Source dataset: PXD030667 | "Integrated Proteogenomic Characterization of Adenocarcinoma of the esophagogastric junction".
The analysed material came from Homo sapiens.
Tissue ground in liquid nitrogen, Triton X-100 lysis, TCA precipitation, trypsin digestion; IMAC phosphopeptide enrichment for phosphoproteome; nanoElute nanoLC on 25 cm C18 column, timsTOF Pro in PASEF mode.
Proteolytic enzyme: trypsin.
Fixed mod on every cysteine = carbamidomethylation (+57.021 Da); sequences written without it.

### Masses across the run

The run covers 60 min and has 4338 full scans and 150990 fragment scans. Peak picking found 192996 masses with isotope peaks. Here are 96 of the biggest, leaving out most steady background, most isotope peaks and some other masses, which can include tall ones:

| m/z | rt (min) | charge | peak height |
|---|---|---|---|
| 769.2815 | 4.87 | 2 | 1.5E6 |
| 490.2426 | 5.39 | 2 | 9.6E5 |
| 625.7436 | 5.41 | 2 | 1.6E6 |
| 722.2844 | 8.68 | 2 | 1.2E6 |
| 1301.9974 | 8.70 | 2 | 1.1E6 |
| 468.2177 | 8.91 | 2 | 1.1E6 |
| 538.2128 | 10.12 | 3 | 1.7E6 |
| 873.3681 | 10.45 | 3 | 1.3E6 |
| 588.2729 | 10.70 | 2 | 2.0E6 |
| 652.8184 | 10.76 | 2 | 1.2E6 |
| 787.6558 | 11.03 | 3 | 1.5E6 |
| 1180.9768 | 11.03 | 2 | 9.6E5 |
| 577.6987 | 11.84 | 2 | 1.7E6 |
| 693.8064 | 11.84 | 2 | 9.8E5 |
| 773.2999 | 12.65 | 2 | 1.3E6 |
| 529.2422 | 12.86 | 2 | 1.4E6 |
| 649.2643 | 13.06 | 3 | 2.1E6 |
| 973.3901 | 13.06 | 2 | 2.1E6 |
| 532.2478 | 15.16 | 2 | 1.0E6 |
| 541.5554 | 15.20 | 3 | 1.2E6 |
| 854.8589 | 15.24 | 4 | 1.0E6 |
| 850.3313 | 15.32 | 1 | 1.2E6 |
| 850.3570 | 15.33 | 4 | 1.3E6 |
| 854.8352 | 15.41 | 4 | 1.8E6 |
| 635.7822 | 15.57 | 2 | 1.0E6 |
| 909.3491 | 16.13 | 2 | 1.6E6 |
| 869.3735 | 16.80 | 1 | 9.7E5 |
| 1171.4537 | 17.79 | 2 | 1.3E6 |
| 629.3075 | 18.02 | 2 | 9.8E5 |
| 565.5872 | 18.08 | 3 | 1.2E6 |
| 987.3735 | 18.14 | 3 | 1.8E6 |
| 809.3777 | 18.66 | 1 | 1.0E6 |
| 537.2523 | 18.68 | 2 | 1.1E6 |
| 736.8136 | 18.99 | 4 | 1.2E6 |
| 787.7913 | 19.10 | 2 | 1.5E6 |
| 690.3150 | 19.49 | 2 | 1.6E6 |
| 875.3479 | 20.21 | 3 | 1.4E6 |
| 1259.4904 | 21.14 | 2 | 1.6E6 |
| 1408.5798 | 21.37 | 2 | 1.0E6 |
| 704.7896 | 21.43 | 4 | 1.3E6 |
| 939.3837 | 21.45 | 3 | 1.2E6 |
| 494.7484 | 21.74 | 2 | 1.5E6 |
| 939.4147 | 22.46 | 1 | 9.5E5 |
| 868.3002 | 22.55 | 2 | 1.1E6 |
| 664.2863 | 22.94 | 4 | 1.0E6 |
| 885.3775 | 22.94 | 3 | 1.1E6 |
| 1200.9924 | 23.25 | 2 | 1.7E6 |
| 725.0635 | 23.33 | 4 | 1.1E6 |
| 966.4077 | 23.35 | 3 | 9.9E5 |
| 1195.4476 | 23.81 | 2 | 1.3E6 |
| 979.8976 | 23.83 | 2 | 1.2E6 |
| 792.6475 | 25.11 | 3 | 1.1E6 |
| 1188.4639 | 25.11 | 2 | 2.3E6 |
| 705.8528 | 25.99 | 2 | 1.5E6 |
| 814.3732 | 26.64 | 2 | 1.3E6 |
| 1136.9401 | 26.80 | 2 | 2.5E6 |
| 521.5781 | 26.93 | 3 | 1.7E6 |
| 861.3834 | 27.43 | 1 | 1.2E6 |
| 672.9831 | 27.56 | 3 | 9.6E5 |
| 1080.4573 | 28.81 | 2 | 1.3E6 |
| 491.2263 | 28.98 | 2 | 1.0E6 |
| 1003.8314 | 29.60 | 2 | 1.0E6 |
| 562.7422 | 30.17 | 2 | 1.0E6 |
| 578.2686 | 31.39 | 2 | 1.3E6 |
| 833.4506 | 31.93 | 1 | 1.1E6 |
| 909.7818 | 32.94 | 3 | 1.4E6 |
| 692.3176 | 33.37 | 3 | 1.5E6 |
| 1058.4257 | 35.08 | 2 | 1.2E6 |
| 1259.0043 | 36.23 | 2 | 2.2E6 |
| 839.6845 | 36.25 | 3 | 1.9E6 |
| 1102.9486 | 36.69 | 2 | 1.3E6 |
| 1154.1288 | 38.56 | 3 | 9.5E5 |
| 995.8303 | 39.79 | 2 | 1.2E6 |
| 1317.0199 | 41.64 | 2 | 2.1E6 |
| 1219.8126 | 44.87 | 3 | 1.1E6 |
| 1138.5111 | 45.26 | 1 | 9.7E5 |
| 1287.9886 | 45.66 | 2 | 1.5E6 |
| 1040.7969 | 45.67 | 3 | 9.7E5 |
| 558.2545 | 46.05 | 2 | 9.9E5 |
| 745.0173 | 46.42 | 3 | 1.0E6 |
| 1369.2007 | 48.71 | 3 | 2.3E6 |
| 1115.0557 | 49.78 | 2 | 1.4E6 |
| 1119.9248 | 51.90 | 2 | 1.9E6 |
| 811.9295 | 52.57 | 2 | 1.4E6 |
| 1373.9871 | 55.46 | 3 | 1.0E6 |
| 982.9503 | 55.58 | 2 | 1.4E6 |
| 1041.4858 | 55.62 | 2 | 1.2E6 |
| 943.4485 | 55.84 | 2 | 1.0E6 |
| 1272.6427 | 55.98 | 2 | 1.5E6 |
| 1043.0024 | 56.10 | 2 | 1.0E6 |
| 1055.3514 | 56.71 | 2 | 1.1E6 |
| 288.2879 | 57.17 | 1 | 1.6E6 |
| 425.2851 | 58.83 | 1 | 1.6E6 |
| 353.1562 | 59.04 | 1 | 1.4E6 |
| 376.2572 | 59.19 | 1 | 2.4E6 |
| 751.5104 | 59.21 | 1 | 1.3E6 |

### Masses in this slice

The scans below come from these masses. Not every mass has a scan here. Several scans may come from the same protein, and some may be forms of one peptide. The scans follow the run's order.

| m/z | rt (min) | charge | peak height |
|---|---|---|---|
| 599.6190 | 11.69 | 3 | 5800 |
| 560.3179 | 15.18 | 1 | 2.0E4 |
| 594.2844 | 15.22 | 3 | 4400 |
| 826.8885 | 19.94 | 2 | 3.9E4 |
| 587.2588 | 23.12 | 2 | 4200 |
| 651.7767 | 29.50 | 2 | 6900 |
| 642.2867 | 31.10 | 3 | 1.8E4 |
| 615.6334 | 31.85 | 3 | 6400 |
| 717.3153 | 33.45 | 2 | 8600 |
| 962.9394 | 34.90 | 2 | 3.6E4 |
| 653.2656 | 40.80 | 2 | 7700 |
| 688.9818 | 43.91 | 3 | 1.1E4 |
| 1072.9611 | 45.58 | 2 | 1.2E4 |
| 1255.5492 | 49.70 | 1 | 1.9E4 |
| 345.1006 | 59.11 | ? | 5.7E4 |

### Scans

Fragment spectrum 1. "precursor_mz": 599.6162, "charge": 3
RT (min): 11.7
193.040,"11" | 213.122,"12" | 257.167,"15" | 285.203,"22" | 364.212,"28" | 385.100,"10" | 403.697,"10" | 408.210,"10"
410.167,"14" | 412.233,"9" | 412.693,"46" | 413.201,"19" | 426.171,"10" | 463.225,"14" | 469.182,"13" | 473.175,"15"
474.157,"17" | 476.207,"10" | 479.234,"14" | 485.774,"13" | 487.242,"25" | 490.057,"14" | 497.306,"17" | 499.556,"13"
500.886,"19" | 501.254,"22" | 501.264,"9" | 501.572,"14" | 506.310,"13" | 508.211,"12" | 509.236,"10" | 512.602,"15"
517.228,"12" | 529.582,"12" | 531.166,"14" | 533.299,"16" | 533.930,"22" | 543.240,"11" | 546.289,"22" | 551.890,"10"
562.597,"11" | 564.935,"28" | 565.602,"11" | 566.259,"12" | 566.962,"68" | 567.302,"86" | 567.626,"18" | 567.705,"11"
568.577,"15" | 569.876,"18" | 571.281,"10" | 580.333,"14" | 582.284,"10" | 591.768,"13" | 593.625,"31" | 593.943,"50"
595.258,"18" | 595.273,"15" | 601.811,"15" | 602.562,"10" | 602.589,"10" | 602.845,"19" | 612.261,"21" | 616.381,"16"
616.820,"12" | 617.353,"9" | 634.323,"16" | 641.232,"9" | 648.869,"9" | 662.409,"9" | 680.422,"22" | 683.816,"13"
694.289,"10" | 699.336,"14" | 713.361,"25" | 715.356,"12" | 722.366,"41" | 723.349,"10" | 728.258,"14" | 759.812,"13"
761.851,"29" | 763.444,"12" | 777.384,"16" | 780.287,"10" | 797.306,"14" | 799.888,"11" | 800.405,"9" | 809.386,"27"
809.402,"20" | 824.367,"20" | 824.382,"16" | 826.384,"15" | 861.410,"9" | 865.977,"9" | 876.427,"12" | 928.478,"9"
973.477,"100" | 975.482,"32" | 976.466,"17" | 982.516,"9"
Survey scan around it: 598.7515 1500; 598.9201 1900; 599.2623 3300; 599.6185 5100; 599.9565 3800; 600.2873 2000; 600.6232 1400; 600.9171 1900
Fragment assignments: 876.427 y7, 973.477 y8 +P, 487.242 y8++, 285.203 b2 +KR, 824.382 b6, 412.693 b6++, 582.284 b9++ +PEL, 761.851 b12++ +TEE, 634.323 y11-H3PO4++, 501.264 b4-H3PO4, 412.233 b7-H3PO4++, 517.228 b8-NH3++, 533.299 b9-H3PO4++, 566.962 parent-H3PO4+++, 593.625 parent-H2O+++, 593.943 parent-NH3+++
Suggested sequence: KRM[+15.9949]S[+79.9663]PKPELTEEQK
Estimated probability: 90%
Source protein: Centrin-2 (CETN2, P41208)

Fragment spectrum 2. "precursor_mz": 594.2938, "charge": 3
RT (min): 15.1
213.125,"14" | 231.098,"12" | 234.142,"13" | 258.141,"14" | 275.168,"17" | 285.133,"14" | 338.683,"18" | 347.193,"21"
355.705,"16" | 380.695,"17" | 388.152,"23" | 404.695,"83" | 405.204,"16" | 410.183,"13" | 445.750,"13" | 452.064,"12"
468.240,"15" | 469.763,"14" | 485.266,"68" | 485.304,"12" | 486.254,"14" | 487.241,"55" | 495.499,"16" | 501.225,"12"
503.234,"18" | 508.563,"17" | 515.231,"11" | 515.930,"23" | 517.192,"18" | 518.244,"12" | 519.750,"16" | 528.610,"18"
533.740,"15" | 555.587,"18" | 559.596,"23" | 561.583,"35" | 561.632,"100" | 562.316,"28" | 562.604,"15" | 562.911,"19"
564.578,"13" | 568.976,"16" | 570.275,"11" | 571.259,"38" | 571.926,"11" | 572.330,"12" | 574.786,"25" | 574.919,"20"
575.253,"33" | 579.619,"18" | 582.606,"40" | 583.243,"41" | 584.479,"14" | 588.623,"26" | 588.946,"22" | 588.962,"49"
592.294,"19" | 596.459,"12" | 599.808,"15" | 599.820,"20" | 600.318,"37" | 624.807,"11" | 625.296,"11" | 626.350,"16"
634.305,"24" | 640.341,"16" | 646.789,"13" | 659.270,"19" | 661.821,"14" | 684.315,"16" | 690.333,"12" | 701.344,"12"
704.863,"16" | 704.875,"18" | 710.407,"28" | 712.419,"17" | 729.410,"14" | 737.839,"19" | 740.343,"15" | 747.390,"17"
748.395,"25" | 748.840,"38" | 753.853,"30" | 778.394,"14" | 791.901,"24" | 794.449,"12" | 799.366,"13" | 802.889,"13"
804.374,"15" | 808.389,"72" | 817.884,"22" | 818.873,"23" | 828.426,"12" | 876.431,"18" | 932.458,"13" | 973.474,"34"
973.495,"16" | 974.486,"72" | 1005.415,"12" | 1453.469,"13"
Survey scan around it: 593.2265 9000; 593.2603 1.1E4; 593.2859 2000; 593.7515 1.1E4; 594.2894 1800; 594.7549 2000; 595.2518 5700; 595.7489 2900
Compared with scan 1, this peptide measures about 15.97 Da lighter. Shared peaks include that scan's y7, y8 and y8++. Moved by the same mass, divided by the ion's charge: scan 1's b12++ to 753.853.
Fragment assignments: 275.168 y2 +QK, 634.305 y5 +TEE, 747.390 y6 +L, 876.431 y7 +E, 973.474 y8 +P, 487.241 y8++, 599.820 y10++ +PK, 748.840 y12++ +MS[+79.9663], 583.243 b4, 808.389 b6 +PK, 404.695 b6++, 624.807 b10++, 753.853 b12++ +EE, 817.884 b13++ +Q, 258.141 y2-NH3, 485.266 b4-H3PO4, 710.407 b6-H3PO4, 355.705 b6-H3PO4++, 640.341 b11-H3PO4++, 704.863 b12-H3PO4++, 561.632 parent-H3PO4+++, 588.623 parent-NH3+++, 570.275 int. PELTE, 588.962 parent-NH3+++ 13C
Suggested sequence: KRMS[+79.9663]PKPELTEEQK
Estimated probability: 99%
Source protein: Centrin-2 (CETN2, P41208)

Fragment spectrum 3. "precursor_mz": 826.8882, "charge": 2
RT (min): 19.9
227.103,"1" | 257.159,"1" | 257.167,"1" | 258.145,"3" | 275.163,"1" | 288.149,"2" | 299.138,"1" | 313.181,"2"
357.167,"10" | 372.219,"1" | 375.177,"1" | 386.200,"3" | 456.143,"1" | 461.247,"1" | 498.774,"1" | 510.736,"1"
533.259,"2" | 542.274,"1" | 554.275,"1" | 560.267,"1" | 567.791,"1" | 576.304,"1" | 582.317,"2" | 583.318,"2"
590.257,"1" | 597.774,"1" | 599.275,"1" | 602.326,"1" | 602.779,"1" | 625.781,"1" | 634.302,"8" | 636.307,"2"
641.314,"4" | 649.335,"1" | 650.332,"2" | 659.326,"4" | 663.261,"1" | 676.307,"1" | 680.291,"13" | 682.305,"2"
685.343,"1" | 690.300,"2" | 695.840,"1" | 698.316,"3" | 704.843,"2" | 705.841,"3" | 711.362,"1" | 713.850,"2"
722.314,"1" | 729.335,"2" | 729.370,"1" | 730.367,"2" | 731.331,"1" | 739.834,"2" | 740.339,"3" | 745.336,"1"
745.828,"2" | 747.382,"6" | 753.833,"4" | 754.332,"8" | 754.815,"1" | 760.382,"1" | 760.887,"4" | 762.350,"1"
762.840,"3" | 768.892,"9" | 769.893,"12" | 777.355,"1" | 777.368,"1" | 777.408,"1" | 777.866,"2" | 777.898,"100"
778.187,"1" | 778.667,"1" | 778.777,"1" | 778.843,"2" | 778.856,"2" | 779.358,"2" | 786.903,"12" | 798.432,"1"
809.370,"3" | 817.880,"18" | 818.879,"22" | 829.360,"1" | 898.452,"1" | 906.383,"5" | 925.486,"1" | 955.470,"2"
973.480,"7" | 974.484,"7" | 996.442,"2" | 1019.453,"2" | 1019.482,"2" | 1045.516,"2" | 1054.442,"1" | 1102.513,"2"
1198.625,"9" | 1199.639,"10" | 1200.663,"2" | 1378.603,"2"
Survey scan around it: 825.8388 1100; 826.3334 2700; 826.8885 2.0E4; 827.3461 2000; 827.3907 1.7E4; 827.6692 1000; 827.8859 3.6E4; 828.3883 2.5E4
Against scan 2, this peptide measures about 128.10 Da lighter. Recurring here: that scan's y5, y6 and y8. Moved by the same mass, divided by the ion's charge: scan 2's b6 to 680.291 (b5 here), b13++ to 753.833 (b12++ here).
Fragment assignments: 533.259 y4, 634.302 y5 +T, 747.382 y6 +L, 973.480 y8 +PE, 1198.625 y10 +PK, 288.149 b2 +RM, 680.291 b5 +S[+79.9663]PK, 777.355 b6 +P, 906.383 b7 +E, 1019.482 b8 +L, 1378.603 b11 +TEE, 753.833 b12++ +Q, 257.159 y2-H2O, 258.145 y2-NH3, 386.200 y3-H2O, 729.370 y6-H2O, 730.367 y6-NH3, 955.470 y8-H2O, 739.834 y12-H2O++, 357.167 b3-H3PO4, 582.317 b5-H3PO4, 663.261 b5-NH3, 461.247 b8-H3PO4++, 1102.513 b9-H2O, 576.304 b10-H3PO4++, 704.843 b12-H3PO4++, 777.898 parent-H3PO4++, 817.880 parent-H2O++, 227.103 int. PE, 740.339 y12-H2O++ 13C, 974.484 y8 13C
Suggested sequence: RMS[+79.9663]PKPELTEEQK
Estimated probability: 99%
Source protein: Centrin-2 (CETN2, P41208)

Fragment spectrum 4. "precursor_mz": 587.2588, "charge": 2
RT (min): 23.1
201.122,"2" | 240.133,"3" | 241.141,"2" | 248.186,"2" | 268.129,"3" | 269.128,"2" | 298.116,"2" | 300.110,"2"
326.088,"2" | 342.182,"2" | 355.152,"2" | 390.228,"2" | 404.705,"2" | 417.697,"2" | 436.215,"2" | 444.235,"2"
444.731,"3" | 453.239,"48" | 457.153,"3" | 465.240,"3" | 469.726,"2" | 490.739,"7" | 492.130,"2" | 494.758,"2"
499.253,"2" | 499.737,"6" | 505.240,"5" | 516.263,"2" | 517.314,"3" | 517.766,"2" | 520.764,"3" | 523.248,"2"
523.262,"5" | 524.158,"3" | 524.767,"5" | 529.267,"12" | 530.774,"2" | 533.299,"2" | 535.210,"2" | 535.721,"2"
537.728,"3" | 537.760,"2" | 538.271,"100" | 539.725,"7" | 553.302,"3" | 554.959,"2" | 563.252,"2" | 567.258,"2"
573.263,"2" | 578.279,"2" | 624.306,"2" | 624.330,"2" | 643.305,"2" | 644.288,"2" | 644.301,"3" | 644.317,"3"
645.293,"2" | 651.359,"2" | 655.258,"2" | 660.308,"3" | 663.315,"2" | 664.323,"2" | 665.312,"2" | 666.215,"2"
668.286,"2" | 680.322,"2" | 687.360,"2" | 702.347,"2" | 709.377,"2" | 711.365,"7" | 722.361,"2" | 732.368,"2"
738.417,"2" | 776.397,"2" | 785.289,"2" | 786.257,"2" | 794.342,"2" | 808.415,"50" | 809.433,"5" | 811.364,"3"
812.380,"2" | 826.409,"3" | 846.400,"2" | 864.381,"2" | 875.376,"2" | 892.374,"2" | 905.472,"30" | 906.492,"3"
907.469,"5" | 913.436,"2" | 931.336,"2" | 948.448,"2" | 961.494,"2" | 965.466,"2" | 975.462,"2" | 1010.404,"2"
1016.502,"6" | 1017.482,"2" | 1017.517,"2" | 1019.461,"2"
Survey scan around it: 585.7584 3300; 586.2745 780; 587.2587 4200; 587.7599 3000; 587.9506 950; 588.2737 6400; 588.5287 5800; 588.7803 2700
Fragment assignments: 390.228 y4, 553.302 y5 +Y, 624.330 y6 +A, 711.365 y7 +S, 808.415 y8 +P, 905.472 y9 +P, 453.239 y9++, 444.235 y9-H2O++, 444.731 y9-NH3++, 494.758 y10-H3PO4++, 268.129 b3-H3PO4, 523.248 b6-H3PO4, 538.271 parent-H3PO4++, 573.263 int. PPSAYG
Suggested sequence: ST[+79.9663]PPSAYGSVK
Estimated probability: 75%
Next best: S[+79.9663]TPPSAYGSVK [25%]
Source protein: Annexin A2 (ANXA2, P07355) (or a close relative)

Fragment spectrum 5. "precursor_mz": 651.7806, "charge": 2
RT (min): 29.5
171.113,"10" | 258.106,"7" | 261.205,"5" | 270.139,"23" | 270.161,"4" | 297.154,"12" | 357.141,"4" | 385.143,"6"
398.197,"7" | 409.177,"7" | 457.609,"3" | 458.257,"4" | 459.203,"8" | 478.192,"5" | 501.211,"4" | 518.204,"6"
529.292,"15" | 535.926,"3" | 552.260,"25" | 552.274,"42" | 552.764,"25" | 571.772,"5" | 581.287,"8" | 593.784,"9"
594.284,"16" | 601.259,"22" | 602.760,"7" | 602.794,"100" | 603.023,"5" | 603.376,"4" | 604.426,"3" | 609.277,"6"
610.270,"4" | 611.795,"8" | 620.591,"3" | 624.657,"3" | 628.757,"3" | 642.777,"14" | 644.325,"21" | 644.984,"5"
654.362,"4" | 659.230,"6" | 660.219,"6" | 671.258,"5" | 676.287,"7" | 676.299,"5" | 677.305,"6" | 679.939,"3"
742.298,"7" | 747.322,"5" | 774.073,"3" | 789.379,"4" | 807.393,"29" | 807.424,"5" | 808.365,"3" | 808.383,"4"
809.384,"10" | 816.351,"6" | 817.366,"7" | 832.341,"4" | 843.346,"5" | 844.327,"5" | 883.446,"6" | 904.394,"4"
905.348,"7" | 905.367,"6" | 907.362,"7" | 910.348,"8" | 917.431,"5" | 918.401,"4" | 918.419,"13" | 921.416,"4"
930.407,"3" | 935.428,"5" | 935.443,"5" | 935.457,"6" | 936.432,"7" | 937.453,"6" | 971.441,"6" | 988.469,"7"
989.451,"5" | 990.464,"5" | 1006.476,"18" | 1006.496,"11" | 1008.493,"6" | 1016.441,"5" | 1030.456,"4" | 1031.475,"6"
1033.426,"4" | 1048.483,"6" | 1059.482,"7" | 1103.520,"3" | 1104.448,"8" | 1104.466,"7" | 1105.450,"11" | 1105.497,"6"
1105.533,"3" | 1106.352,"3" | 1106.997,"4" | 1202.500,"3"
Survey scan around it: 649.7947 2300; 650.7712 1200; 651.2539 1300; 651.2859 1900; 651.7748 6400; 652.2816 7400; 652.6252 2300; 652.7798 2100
Fragment assignments: 742.298 y6, 905.367 y7 +Y, 1033.426 y8 +Q, 1104.466 y9 +A, 601.259 y10++ +P, 398.197 b4, 676.299 b6 +YD, 747.322 b7 +A, 458.257 y4-H3PO4, 529.292 y5-H3PO4, 644.325 y6-H3PO4, 807.393 y7-H3PO4, 935.443 y8-H3PO4, 1006.476 y9-H3PO4, 1103.520 y10-H3PO4, 552.274 y10-H3PO4++, 816.351 b8-H3PO4, 171.113 a2, 602.794 parent-H3PO4++, 642.777 parent-H2O++, 297.154 int. PAQ, 478.192 int. AQYD
Suggested sequence: TPAQYDAS[+79.9663]ELK
Estimated probability: 99%
Source protein: Annexin A2 (ANXA2, P07355) (or a close relative)

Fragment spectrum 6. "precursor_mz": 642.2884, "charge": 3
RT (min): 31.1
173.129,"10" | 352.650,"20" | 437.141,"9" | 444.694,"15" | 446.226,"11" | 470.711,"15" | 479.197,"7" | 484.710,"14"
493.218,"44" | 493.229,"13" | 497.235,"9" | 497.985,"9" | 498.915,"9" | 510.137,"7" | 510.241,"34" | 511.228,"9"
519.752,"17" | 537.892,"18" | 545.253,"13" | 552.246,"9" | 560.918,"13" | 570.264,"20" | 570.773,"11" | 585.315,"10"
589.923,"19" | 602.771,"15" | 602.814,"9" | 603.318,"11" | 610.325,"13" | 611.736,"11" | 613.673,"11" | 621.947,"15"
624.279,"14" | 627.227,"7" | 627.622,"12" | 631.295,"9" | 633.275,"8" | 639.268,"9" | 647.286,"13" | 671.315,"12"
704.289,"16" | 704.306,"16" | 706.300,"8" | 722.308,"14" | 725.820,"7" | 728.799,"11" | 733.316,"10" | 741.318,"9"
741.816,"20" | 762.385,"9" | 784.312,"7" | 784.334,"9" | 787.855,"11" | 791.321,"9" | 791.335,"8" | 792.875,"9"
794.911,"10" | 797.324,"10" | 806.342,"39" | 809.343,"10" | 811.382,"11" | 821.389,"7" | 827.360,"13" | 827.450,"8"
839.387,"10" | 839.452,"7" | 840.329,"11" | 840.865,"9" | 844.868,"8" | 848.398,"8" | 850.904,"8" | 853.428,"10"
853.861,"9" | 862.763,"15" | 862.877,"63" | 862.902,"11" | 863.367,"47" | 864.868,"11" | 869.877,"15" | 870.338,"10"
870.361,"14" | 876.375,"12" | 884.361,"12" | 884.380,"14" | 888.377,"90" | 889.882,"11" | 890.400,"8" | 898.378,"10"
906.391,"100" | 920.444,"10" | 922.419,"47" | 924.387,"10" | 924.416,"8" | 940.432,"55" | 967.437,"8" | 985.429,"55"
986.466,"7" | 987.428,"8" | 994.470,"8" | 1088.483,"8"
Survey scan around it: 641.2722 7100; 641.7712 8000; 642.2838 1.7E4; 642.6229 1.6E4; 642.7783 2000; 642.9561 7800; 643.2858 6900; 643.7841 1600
Fragment assignments: 633.275 y5, 704.306 y6 +A, 352.650 y6++, 791.335 y7 +S, 888.377 y8 +P, 444.694 y8++, 985.429 y9 +P, 493.218 y9++, 741.816 y14++, 806.342 y15++ +E, 537.892 y15+++, 862.877 y16++ +L, 906.391 y17++ +S, 839.387 b8, 940.432 b9 +T, 889.882 b17++, 870.361 y8-H2O, 967.437 y9-H2O, 484.710 y9-NH3++, 647.286 y12-NH3++, 733.316 y14-NH3++, 797.324 y15-H2O++, 853.861 y16-H2O++, 821.389 b8-H2O, 922.419 b9-H2O, 510.241 b10-H2O++, 173.129 a2
Suggested sequence: LSLEGDHSTPPSAY[+79.9663]GSVK
Estimated probability: 99%
Source protein: Annexin A2 (ANXA2, P07355) (or a close relative)

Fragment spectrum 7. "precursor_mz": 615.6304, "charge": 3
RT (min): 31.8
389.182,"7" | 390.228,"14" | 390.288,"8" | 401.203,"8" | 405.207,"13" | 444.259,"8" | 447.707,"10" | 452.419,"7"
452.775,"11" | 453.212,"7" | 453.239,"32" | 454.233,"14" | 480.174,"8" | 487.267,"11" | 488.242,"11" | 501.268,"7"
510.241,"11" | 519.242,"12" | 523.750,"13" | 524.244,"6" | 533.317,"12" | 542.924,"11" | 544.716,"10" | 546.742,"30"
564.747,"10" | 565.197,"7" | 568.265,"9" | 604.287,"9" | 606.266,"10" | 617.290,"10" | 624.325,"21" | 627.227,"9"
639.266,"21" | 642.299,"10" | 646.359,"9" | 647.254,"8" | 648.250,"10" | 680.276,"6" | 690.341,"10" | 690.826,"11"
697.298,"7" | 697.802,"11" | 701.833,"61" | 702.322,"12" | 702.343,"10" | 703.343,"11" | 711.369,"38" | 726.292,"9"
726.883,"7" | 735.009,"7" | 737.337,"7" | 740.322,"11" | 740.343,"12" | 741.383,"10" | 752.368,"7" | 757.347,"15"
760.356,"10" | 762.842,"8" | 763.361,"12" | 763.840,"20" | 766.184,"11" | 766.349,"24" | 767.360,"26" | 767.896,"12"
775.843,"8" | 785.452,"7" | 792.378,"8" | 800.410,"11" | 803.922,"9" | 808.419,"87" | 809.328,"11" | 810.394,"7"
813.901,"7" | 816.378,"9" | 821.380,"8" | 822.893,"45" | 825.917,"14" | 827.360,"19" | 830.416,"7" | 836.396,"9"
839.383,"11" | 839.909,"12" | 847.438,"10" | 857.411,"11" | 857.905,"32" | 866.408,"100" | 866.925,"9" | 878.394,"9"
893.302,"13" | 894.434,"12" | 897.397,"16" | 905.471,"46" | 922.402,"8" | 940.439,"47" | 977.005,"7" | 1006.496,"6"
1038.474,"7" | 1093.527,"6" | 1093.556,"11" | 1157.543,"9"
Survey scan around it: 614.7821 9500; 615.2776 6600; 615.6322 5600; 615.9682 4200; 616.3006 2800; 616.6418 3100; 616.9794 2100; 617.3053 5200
Compared with scan 6, this peptide measures about 79.97 Da lighter. The peaks in common include scan 6's b8 and b9. Moved by the same mass, divided by the ion's charge: scan 6's y6 to 624.325, y7 to 711.369, y8 to 808.419, y9 to 905.471, y9++ to 453.239.
Fragment assignments: 390.228 y4, 624.325 y6 +AY, 711.369 y7 +S, 808.419 y8 +P, 905.471 y9 +P, 453.239 y9++, 1093.556 y11 +ST, 701.833 y14++ +GDH, 766.349 y15++ +E, 822.893 y16++ +L, 866.408 y17++ +S, 752.368 b7, 839.383 b8 +S, 940.439 b9 +T, 519.242 b10++ +P, 757.347 y15-H2O++, 813.901 y16-H2O++, 857.411 y17-H2O++, 857.905 y17-NH3++, 821.380 b8-H2O, 510.241 b10-H2O++
Suggested sequence: LSLEGDHSTPPSAYGSVK
Estimated probability: 99%
Source protein: Annexin A2 (ANXA2, P07355) (or a close relative)

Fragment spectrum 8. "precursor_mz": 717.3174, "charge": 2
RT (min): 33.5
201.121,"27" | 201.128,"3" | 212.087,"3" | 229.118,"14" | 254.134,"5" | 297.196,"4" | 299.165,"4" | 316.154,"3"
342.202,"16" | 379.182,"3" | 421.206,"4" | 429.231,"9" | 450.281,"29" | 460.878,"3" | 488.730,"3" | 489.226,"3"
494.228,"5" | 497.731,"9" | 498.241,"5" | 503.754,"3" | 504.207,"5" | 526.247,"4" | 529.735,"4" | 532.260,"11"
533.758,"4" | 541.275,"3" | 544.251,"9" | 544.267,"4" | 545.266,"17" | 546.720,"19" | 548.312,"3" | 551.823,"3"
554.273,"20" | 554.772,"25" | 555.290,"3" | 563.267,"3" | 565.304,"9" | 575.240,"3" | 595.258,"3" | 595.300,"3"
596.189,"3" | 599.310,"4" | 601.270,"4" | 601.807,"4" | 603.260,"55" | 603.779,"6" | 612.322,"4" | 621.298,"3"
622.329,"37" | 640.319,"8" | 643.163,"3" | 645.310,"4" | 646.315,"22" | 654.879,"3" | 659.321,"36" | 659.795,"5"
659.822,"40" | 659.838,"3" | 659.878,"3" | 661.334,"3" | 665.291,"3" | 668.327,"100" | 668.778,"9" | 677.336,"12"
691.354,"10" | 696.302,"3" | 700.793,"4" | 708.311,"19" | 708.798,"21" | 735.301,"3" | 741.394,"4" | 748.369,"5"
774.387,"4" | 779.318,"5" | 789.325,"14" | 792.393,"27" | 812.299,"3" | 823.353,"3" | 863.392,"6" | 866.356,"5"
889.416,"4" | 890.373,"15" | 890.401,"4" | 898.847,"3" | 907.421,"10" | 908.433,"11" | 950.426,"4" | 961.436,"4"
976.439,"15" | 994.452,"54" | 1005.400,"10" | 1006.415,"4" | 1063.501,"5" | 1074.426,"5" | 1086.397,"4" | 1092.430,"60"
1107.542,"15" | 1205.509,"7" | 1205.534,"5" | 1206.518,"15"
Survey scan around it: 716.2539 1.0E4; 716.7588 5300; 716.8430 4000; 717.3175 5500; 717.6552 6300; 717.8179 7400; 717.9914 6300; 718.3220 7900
Fragment assignments: 450.281 y3 +FRK, 565.304 y4 +D, 622.329 y5 +G, 789.325 y6 +S[+79.9663], 890.373 y7 +T, 1005.400 y8 +D, 1092.430 y9 +S, 546.720 y9++, 1205.509 y10 +I, 603.260 y10++, 659.795 y11++ +I, 229.118 b2 +DI, 342.202 b3 +I, 429.231 b4 +S, 544.267 b5 +D, 645.310 b6 +T, 812.299 b7 +S[+79.9663], 691.354 y6-H3PO4, 792.393 y7-H3PO4, 907.421 y8-H3PO4, 994.452 y9-H3PO4, 1074.426 y9-H2O, 497.731 y9-H3PO4++, 1107.542 y10-H3PO4, 554.273 y10-H3PO4++, 526.247 b5-H2O, 201.121 a2, 668.327 parent-H3PO4++, 708.311 parent-H2O++, 708.798 parent-NH3++, 554.772 y10-H3PO4++ 13C
Suggested sequence: DIISDTS[+79.9663]GDFRK
Estimated probability: 99%
Source protein: Annexin A2 (ANXA2, P07355) (or a close relative)

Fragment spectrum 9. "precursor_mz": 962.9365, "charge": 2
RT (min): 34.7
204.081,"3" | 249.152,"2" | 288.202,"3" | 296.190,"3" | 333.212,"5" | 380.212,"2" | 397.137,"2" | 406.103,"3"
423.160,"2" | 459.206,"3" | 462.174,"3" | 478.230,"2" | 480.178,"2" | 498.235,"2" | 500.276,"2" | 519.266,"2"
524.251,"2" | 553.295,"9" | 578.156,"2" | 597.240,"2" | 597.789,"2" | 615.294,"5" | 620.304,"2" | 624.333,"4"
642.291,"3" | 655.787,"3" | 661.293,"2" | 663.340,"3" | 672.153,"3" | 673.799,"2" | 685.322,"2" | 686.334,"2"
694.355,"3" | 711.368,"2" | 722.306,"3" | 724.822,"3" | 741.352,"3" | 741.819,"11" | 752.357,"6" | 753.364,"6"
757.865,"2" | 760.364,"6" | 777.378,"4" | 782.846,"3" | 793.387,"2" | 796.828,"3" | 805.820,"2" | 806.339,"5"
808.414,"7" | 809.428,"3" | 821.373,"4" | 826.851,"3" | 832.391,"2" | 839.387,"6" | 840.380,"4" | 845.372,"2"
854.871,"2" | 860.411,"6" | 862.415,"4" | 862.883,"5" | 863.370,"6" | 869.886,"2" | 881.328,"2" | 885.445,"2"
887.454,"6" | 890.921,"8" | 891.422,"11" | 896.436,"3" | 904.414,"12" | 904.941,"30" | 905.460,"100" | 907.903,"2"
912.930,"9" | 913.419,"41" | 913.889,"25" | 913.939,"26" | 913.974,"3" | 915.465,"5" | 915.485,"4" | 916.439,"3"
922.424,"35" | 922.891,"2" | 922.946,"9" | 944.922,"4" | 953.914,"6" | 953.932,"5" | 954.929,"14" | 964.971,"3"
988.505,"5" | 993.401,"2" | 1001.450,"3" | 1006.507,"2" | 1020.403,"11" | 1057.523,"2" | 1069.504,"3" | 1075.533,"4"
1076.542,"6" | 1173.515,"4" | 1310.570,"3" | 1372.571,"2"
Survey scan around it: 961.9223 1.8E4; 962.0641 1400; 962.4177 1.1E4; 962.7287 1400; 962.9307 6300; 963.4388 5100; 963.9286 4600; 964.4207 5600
The same neutral mass as scan 6, at another charge, but 4 min later. A modification may sit on another residue here, which would move the fragments between the two sites. Shared peaks include scan 6's b8, y14++, y15++ and y16++.
Fragment assignments: 333.212 y3 +SVK, 553.295 y5 +YG, 624.333 y6 +A, 711.368 y7 +S, 808.414 y8 +P, 905.460 y9 +P, 1173.515 y11 +ST[+79.9663], 1310.570 y12 +H, 655.787 y12++, 741.819 y14++ +GD, 806.339 y15++ +E, 862.883 y16++ +L, 500.276 b5, 615.294 b6 +D, 752.357 b7 +H, 839.387 b8 +S, 1020.403 b9 +T[+79.9663], 1372.571 b13, 796.828 b15++ +YG, 887.454 y9-H2O, 988.505 y10-H3PO4, 1075.533 y11-H3PO4, 821.373 b8-H2O, 922.424 b9-H3PO4, 913.939 parent-H3PO4++, 953.932 parent-H2O++
Suggested sequence: LSLEGDHST[+79.9663]PPSAYGSVK
Estimated probability: 95%
Source protein: Annexin A2 (ANXA2, P07355) (or a close relative)

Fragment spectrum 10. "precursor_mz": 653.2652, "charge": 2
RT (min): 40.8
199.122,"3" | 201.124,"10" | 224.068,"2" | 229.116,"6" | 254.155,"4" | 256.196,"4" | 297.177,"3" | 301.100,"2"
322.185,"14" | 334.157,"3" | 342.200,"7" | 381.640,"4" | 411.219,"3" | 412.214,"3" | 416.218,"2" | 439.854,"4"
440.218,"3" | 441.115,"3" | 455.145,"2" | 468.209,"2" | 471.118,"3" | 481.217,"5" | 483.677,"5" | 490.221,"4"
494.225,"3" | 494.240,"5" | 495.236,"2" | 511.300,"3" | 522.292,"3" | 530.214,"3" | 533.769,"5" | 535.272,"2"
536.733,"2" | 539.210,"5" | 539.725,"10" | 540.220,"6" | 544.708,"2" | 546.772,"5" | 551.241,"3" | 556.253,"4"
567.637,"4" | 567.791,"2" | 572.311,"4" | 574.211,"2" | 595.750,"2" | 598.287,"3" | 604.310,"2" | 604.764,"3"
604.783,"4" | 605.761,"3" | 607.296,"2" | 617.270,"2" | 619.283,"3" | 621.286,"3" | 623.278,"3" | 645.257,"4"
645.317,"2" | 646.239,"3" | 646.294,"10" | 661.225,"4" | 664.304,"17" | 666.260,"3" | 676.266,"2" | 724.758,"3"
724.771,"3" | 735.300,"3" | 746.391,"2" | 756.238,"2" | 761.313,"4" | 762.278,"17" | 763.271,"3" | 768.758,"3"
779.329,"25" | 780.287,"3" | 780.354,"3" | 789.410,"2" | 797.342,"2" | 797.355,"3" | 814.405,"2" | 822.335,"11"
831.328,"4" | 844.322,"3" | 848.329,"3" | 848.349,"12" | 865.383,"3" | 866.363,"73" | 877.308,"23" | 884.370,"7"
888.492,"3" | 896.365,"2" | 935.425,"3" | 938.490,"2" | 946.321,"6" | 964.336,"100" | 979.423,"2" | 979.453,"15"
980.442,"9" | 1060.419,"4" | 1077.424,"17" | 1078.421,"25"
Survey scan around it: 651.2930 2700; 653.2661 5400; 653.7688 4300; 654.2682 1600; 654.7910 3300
Relative to scan 8, this peptide measures about 128.10 Da lighter. Recurring here: that scan's b2, b3 and b6. Shifted by that mass: scan 8's y3 to 322.185 (y2 here), y6 to 661.225 (y5 here), y7 to 762.278 (y6 here), y8 to 877.308 (y7 here), y9 to 964.336 (y8 here).
Fragment assignments: 322.185 y2 +FR, 494.240 y4 +GD, 661.225 y5 +S[+79.9663], 762.278 y6 +T, 381.640 y6++, 877.308 y7 +D, 964.336 y8 +S, 1077.424 y9 +I, 539.210 y9++, 595.750 y10++ +I, 229.116 b2 +DI, 342.200 b3 +I, 645.317 b6 +SDT, 664.304 y6-H3PO4, 779.329 y7-H3PO4, 866.363 y8-H3PO4, 946.321 y8-H2O, 979.453 y9-H3PO4, 1060.419 y9-NH3, 490.221 y9-H3PO4++, 530.214 y9-H2O++, 546.772 y10-H3PO4++, 411.219 b4-H2O, 201.124 a2
Suggested sequence: DIISDTS[+79.9663]GDFR
Estimated probability: 90%
Next best: DIISDT[+79.9663]SGDFR [5%]
Source protein: Annexin A2 (ANXA2, P07355) (or a close relative)

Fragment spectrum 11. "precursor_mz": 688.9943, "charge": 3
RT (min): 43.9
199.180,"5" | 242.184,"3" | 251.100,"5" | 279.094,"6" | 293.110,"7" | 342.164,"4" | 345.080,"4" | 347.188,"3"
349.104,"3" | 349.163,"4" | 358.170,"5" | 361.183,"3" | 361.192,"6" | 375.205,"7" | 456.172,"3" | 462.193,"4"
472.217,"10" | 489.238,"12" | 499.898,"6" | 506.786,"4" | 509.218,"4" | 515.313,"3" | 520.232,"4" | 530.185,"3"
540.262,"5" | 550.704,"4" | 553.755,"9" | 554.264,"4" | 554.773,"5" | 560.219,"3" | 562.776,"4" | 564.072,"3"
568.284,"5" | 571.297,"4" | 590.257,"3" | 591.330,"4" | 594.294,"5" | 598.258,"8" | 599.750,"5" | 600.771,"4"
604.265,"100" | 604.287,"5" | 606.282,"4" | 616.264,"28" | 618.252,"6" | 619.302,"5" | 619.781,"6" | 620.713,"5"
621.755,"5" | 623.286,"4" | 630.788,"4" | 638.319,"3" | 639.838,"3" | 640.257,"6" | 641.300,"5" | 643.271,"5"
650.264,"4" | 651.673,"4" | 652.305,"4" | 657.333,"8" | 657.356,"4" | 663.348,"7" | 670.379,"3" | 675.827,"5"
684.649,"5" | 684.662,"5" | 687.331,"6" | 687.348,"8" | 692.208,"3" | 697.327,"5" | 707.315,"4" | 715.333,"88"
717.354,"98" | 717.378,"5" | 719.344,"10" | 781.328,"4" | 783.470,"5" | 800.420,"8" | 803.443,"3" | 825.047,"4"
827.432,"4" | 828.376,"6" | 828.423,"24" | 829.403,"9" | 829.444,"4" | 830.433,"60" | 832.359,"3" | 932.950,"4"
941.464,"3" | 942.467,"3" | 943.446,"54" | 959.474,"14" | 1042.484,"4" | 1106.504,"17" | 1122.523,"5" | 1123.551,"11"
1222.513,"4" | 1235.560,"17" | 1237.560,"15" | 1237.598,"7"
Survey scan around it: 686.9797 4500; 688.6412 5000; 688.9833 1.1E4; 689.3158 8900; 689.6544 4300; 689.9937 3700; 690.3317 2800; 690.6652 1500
Fragment assignments: 361.183 y3 +DAR, 489.238 y4 +Q, 604.265 y5 +D, 717.354 y6 +I, 830.433 y7 +L, 959.474 y8 +E, 1122.523 y9 +Y, 1237.560 y10 +D, 675.827 y11++ +I, 472.217 b4, 616.264 b6 +GS, 715.333 b7 +V, 358.170 b7++, 828.423 b8 +I, 943.446 b9 +D, 1106.504 b10 +Y, 553.755 b10++, 1235.560 b11 +E, 941.464 y8-H2O, 598.258 b6-H2O, 697.327 b7-H2O, 349.163 b7-H2O++, 800.420 a8, 251.100 int. DY-CO, 279.094 int. DY, 293.110 int. YE, 942.467 y8-H2O 13C
Suggested sequence: RAEDGSVIDYELIDQDAR
Estimated probability: 99%
Source protein: Annexin A2 (ANXA2, P07355)

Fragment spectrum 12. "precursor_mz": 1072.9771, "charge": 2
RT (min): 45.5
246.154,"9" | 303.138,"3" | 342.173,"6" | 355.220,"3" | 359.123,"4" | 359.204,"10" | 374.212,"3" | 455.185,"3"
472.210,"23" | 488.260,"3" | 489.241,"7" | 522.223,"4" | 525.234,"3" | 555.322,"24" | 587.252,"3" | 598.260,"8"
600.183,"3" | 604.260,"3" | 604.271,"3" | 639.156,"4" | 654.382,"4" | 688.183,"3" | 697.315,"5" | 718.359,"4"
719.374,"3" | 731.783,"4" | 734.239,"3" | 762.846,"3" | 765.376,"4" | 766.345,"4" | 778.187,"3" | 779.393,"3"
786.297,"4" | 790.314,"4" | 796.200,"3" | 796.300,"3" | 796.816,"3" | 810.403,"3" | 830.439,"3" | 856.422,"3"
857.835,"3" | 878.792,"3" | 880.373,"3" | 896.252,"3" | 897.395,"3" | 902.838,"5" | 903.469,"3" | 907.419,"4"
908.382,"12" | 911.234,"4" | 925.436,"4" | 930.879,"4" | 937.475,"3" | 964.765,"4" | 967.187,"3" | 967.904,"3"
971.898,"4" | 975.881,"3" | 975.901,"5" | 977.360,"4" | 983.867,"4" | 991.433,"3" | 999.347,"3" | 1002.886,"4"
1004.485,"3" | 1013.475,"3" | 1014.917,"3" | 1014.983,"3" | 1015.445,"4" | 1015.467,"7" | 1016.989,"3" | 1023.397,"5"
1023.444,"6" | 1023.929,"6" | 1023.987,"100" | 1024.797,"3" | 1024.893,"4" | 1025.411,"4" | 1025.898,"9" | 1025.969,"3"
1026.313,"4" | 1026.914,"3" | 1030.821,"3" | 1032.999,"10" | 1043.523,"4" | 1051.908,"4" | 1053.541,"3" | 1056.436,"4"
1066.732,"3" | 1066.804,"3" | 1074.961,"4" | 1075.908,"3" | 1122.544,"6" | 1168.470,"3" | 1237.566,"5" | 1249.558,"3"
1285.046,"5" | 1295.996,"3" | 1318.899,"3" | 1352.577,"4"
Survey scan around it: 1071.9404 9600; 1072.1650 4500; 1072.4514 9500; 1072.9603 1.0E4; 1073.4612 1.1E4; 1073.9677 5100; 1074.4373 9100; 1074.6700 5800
Against scan 11, this peptide measures about 79.98 Da heavier. Shared peaks include that scan's b4, y4, y5, y7, y9 and y10. Moved by the same mass: that scan's b8 to 908.382.
Fragment assignments: 246.154 y2 +AR, 489.241 y4 +QD, 604.271 y5 +D, 830.439 y7 +LI, 1122.544 y9 +YE, 1237.566 y10 +D, 472.210 b4, 908.382 b8, 1023.397 b9 +D, 587.252 y5-NH3, 455.185 b4-NH3, 598.260 b6-H3PO4, 697.315 b7-H3PO4, 810.403 b8-H3PO4, 925.436 b9-H3PO4, 1168.470 b10-H2O, 762.846 b13-NH3++, 1023.987 parent-H3PO4++
Suggested sequence: RAEDGS[+79.9663]VIDYELIDQDAR
Estimated probability: 99%
Source protein: Annexin A2 (ANXA2, P07355)

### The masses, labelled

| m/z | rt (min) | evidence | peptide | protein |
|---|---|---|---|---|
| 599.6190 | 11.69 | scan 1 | KRM[+15.9949]S[+79.9663]PKPELTEEQK | CETN2 |
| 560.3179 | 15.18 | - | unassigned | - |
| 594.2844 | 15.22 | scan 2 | KRMS[+79.9663]PKPELTEEQK | CETN2 |
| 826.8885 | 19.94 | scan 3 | RMS[+79.9663]PKPELTEEQK | CETN2 |
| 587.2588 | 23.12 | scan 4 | ST[+79.9663]PPSAYGSVK (site uncertain) | ANXA2 (or a close relative) |
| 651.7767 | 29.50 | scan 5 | TPAQYDAS[+79.9663]ELK | ANXA2 (or a close relative) |
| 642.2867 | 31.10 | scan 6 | LSLEGDHSTPPSAY[+79.9663]GSVK | ANXA2 (or a close relative) |
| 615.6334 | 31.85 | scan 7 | LSLEGDHSTPPSAYGSVK | ANXA2 (or a close relative) |
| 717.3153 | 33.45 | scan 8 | DIISDTS[+79.9663]GDFRK | ANXA2 (or a close relative) |
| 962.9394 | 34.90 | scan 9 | LSLEGDHST[+79.9663]PPSAYGSVK | ANXA2 (or a close relative) |
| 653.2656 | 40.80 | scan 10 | DIISDTS[+79.9663]GDFR (site uncertain) | ANXA2 (or a close relative) |
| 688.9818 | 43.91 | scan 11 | RAEDGSVIDYELIDQDAR | ANXA2 |
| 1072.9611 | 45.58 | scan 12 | RAEDGS[+79.9663]VIDYELIDQDAR | ANXA2 |
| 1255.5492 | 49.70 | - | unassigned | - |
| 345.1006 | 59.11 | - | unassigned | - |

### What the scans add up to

- Scans 1, 2 and 3: 2 peptides of Centrin-2 (CETN2, P41208). These scans cover residues 17-30 of its 172 residues.
- Scans 4, 5, 6, 7, 8, 9, 10, 11 and 12: 6 peptides of Annexin A2 (ANXA2, P07355). These scans cover residues 11-28, 105-115, 158-169 and 179-196 of its 339 residues. 5 of the peptides could also come from a close relative.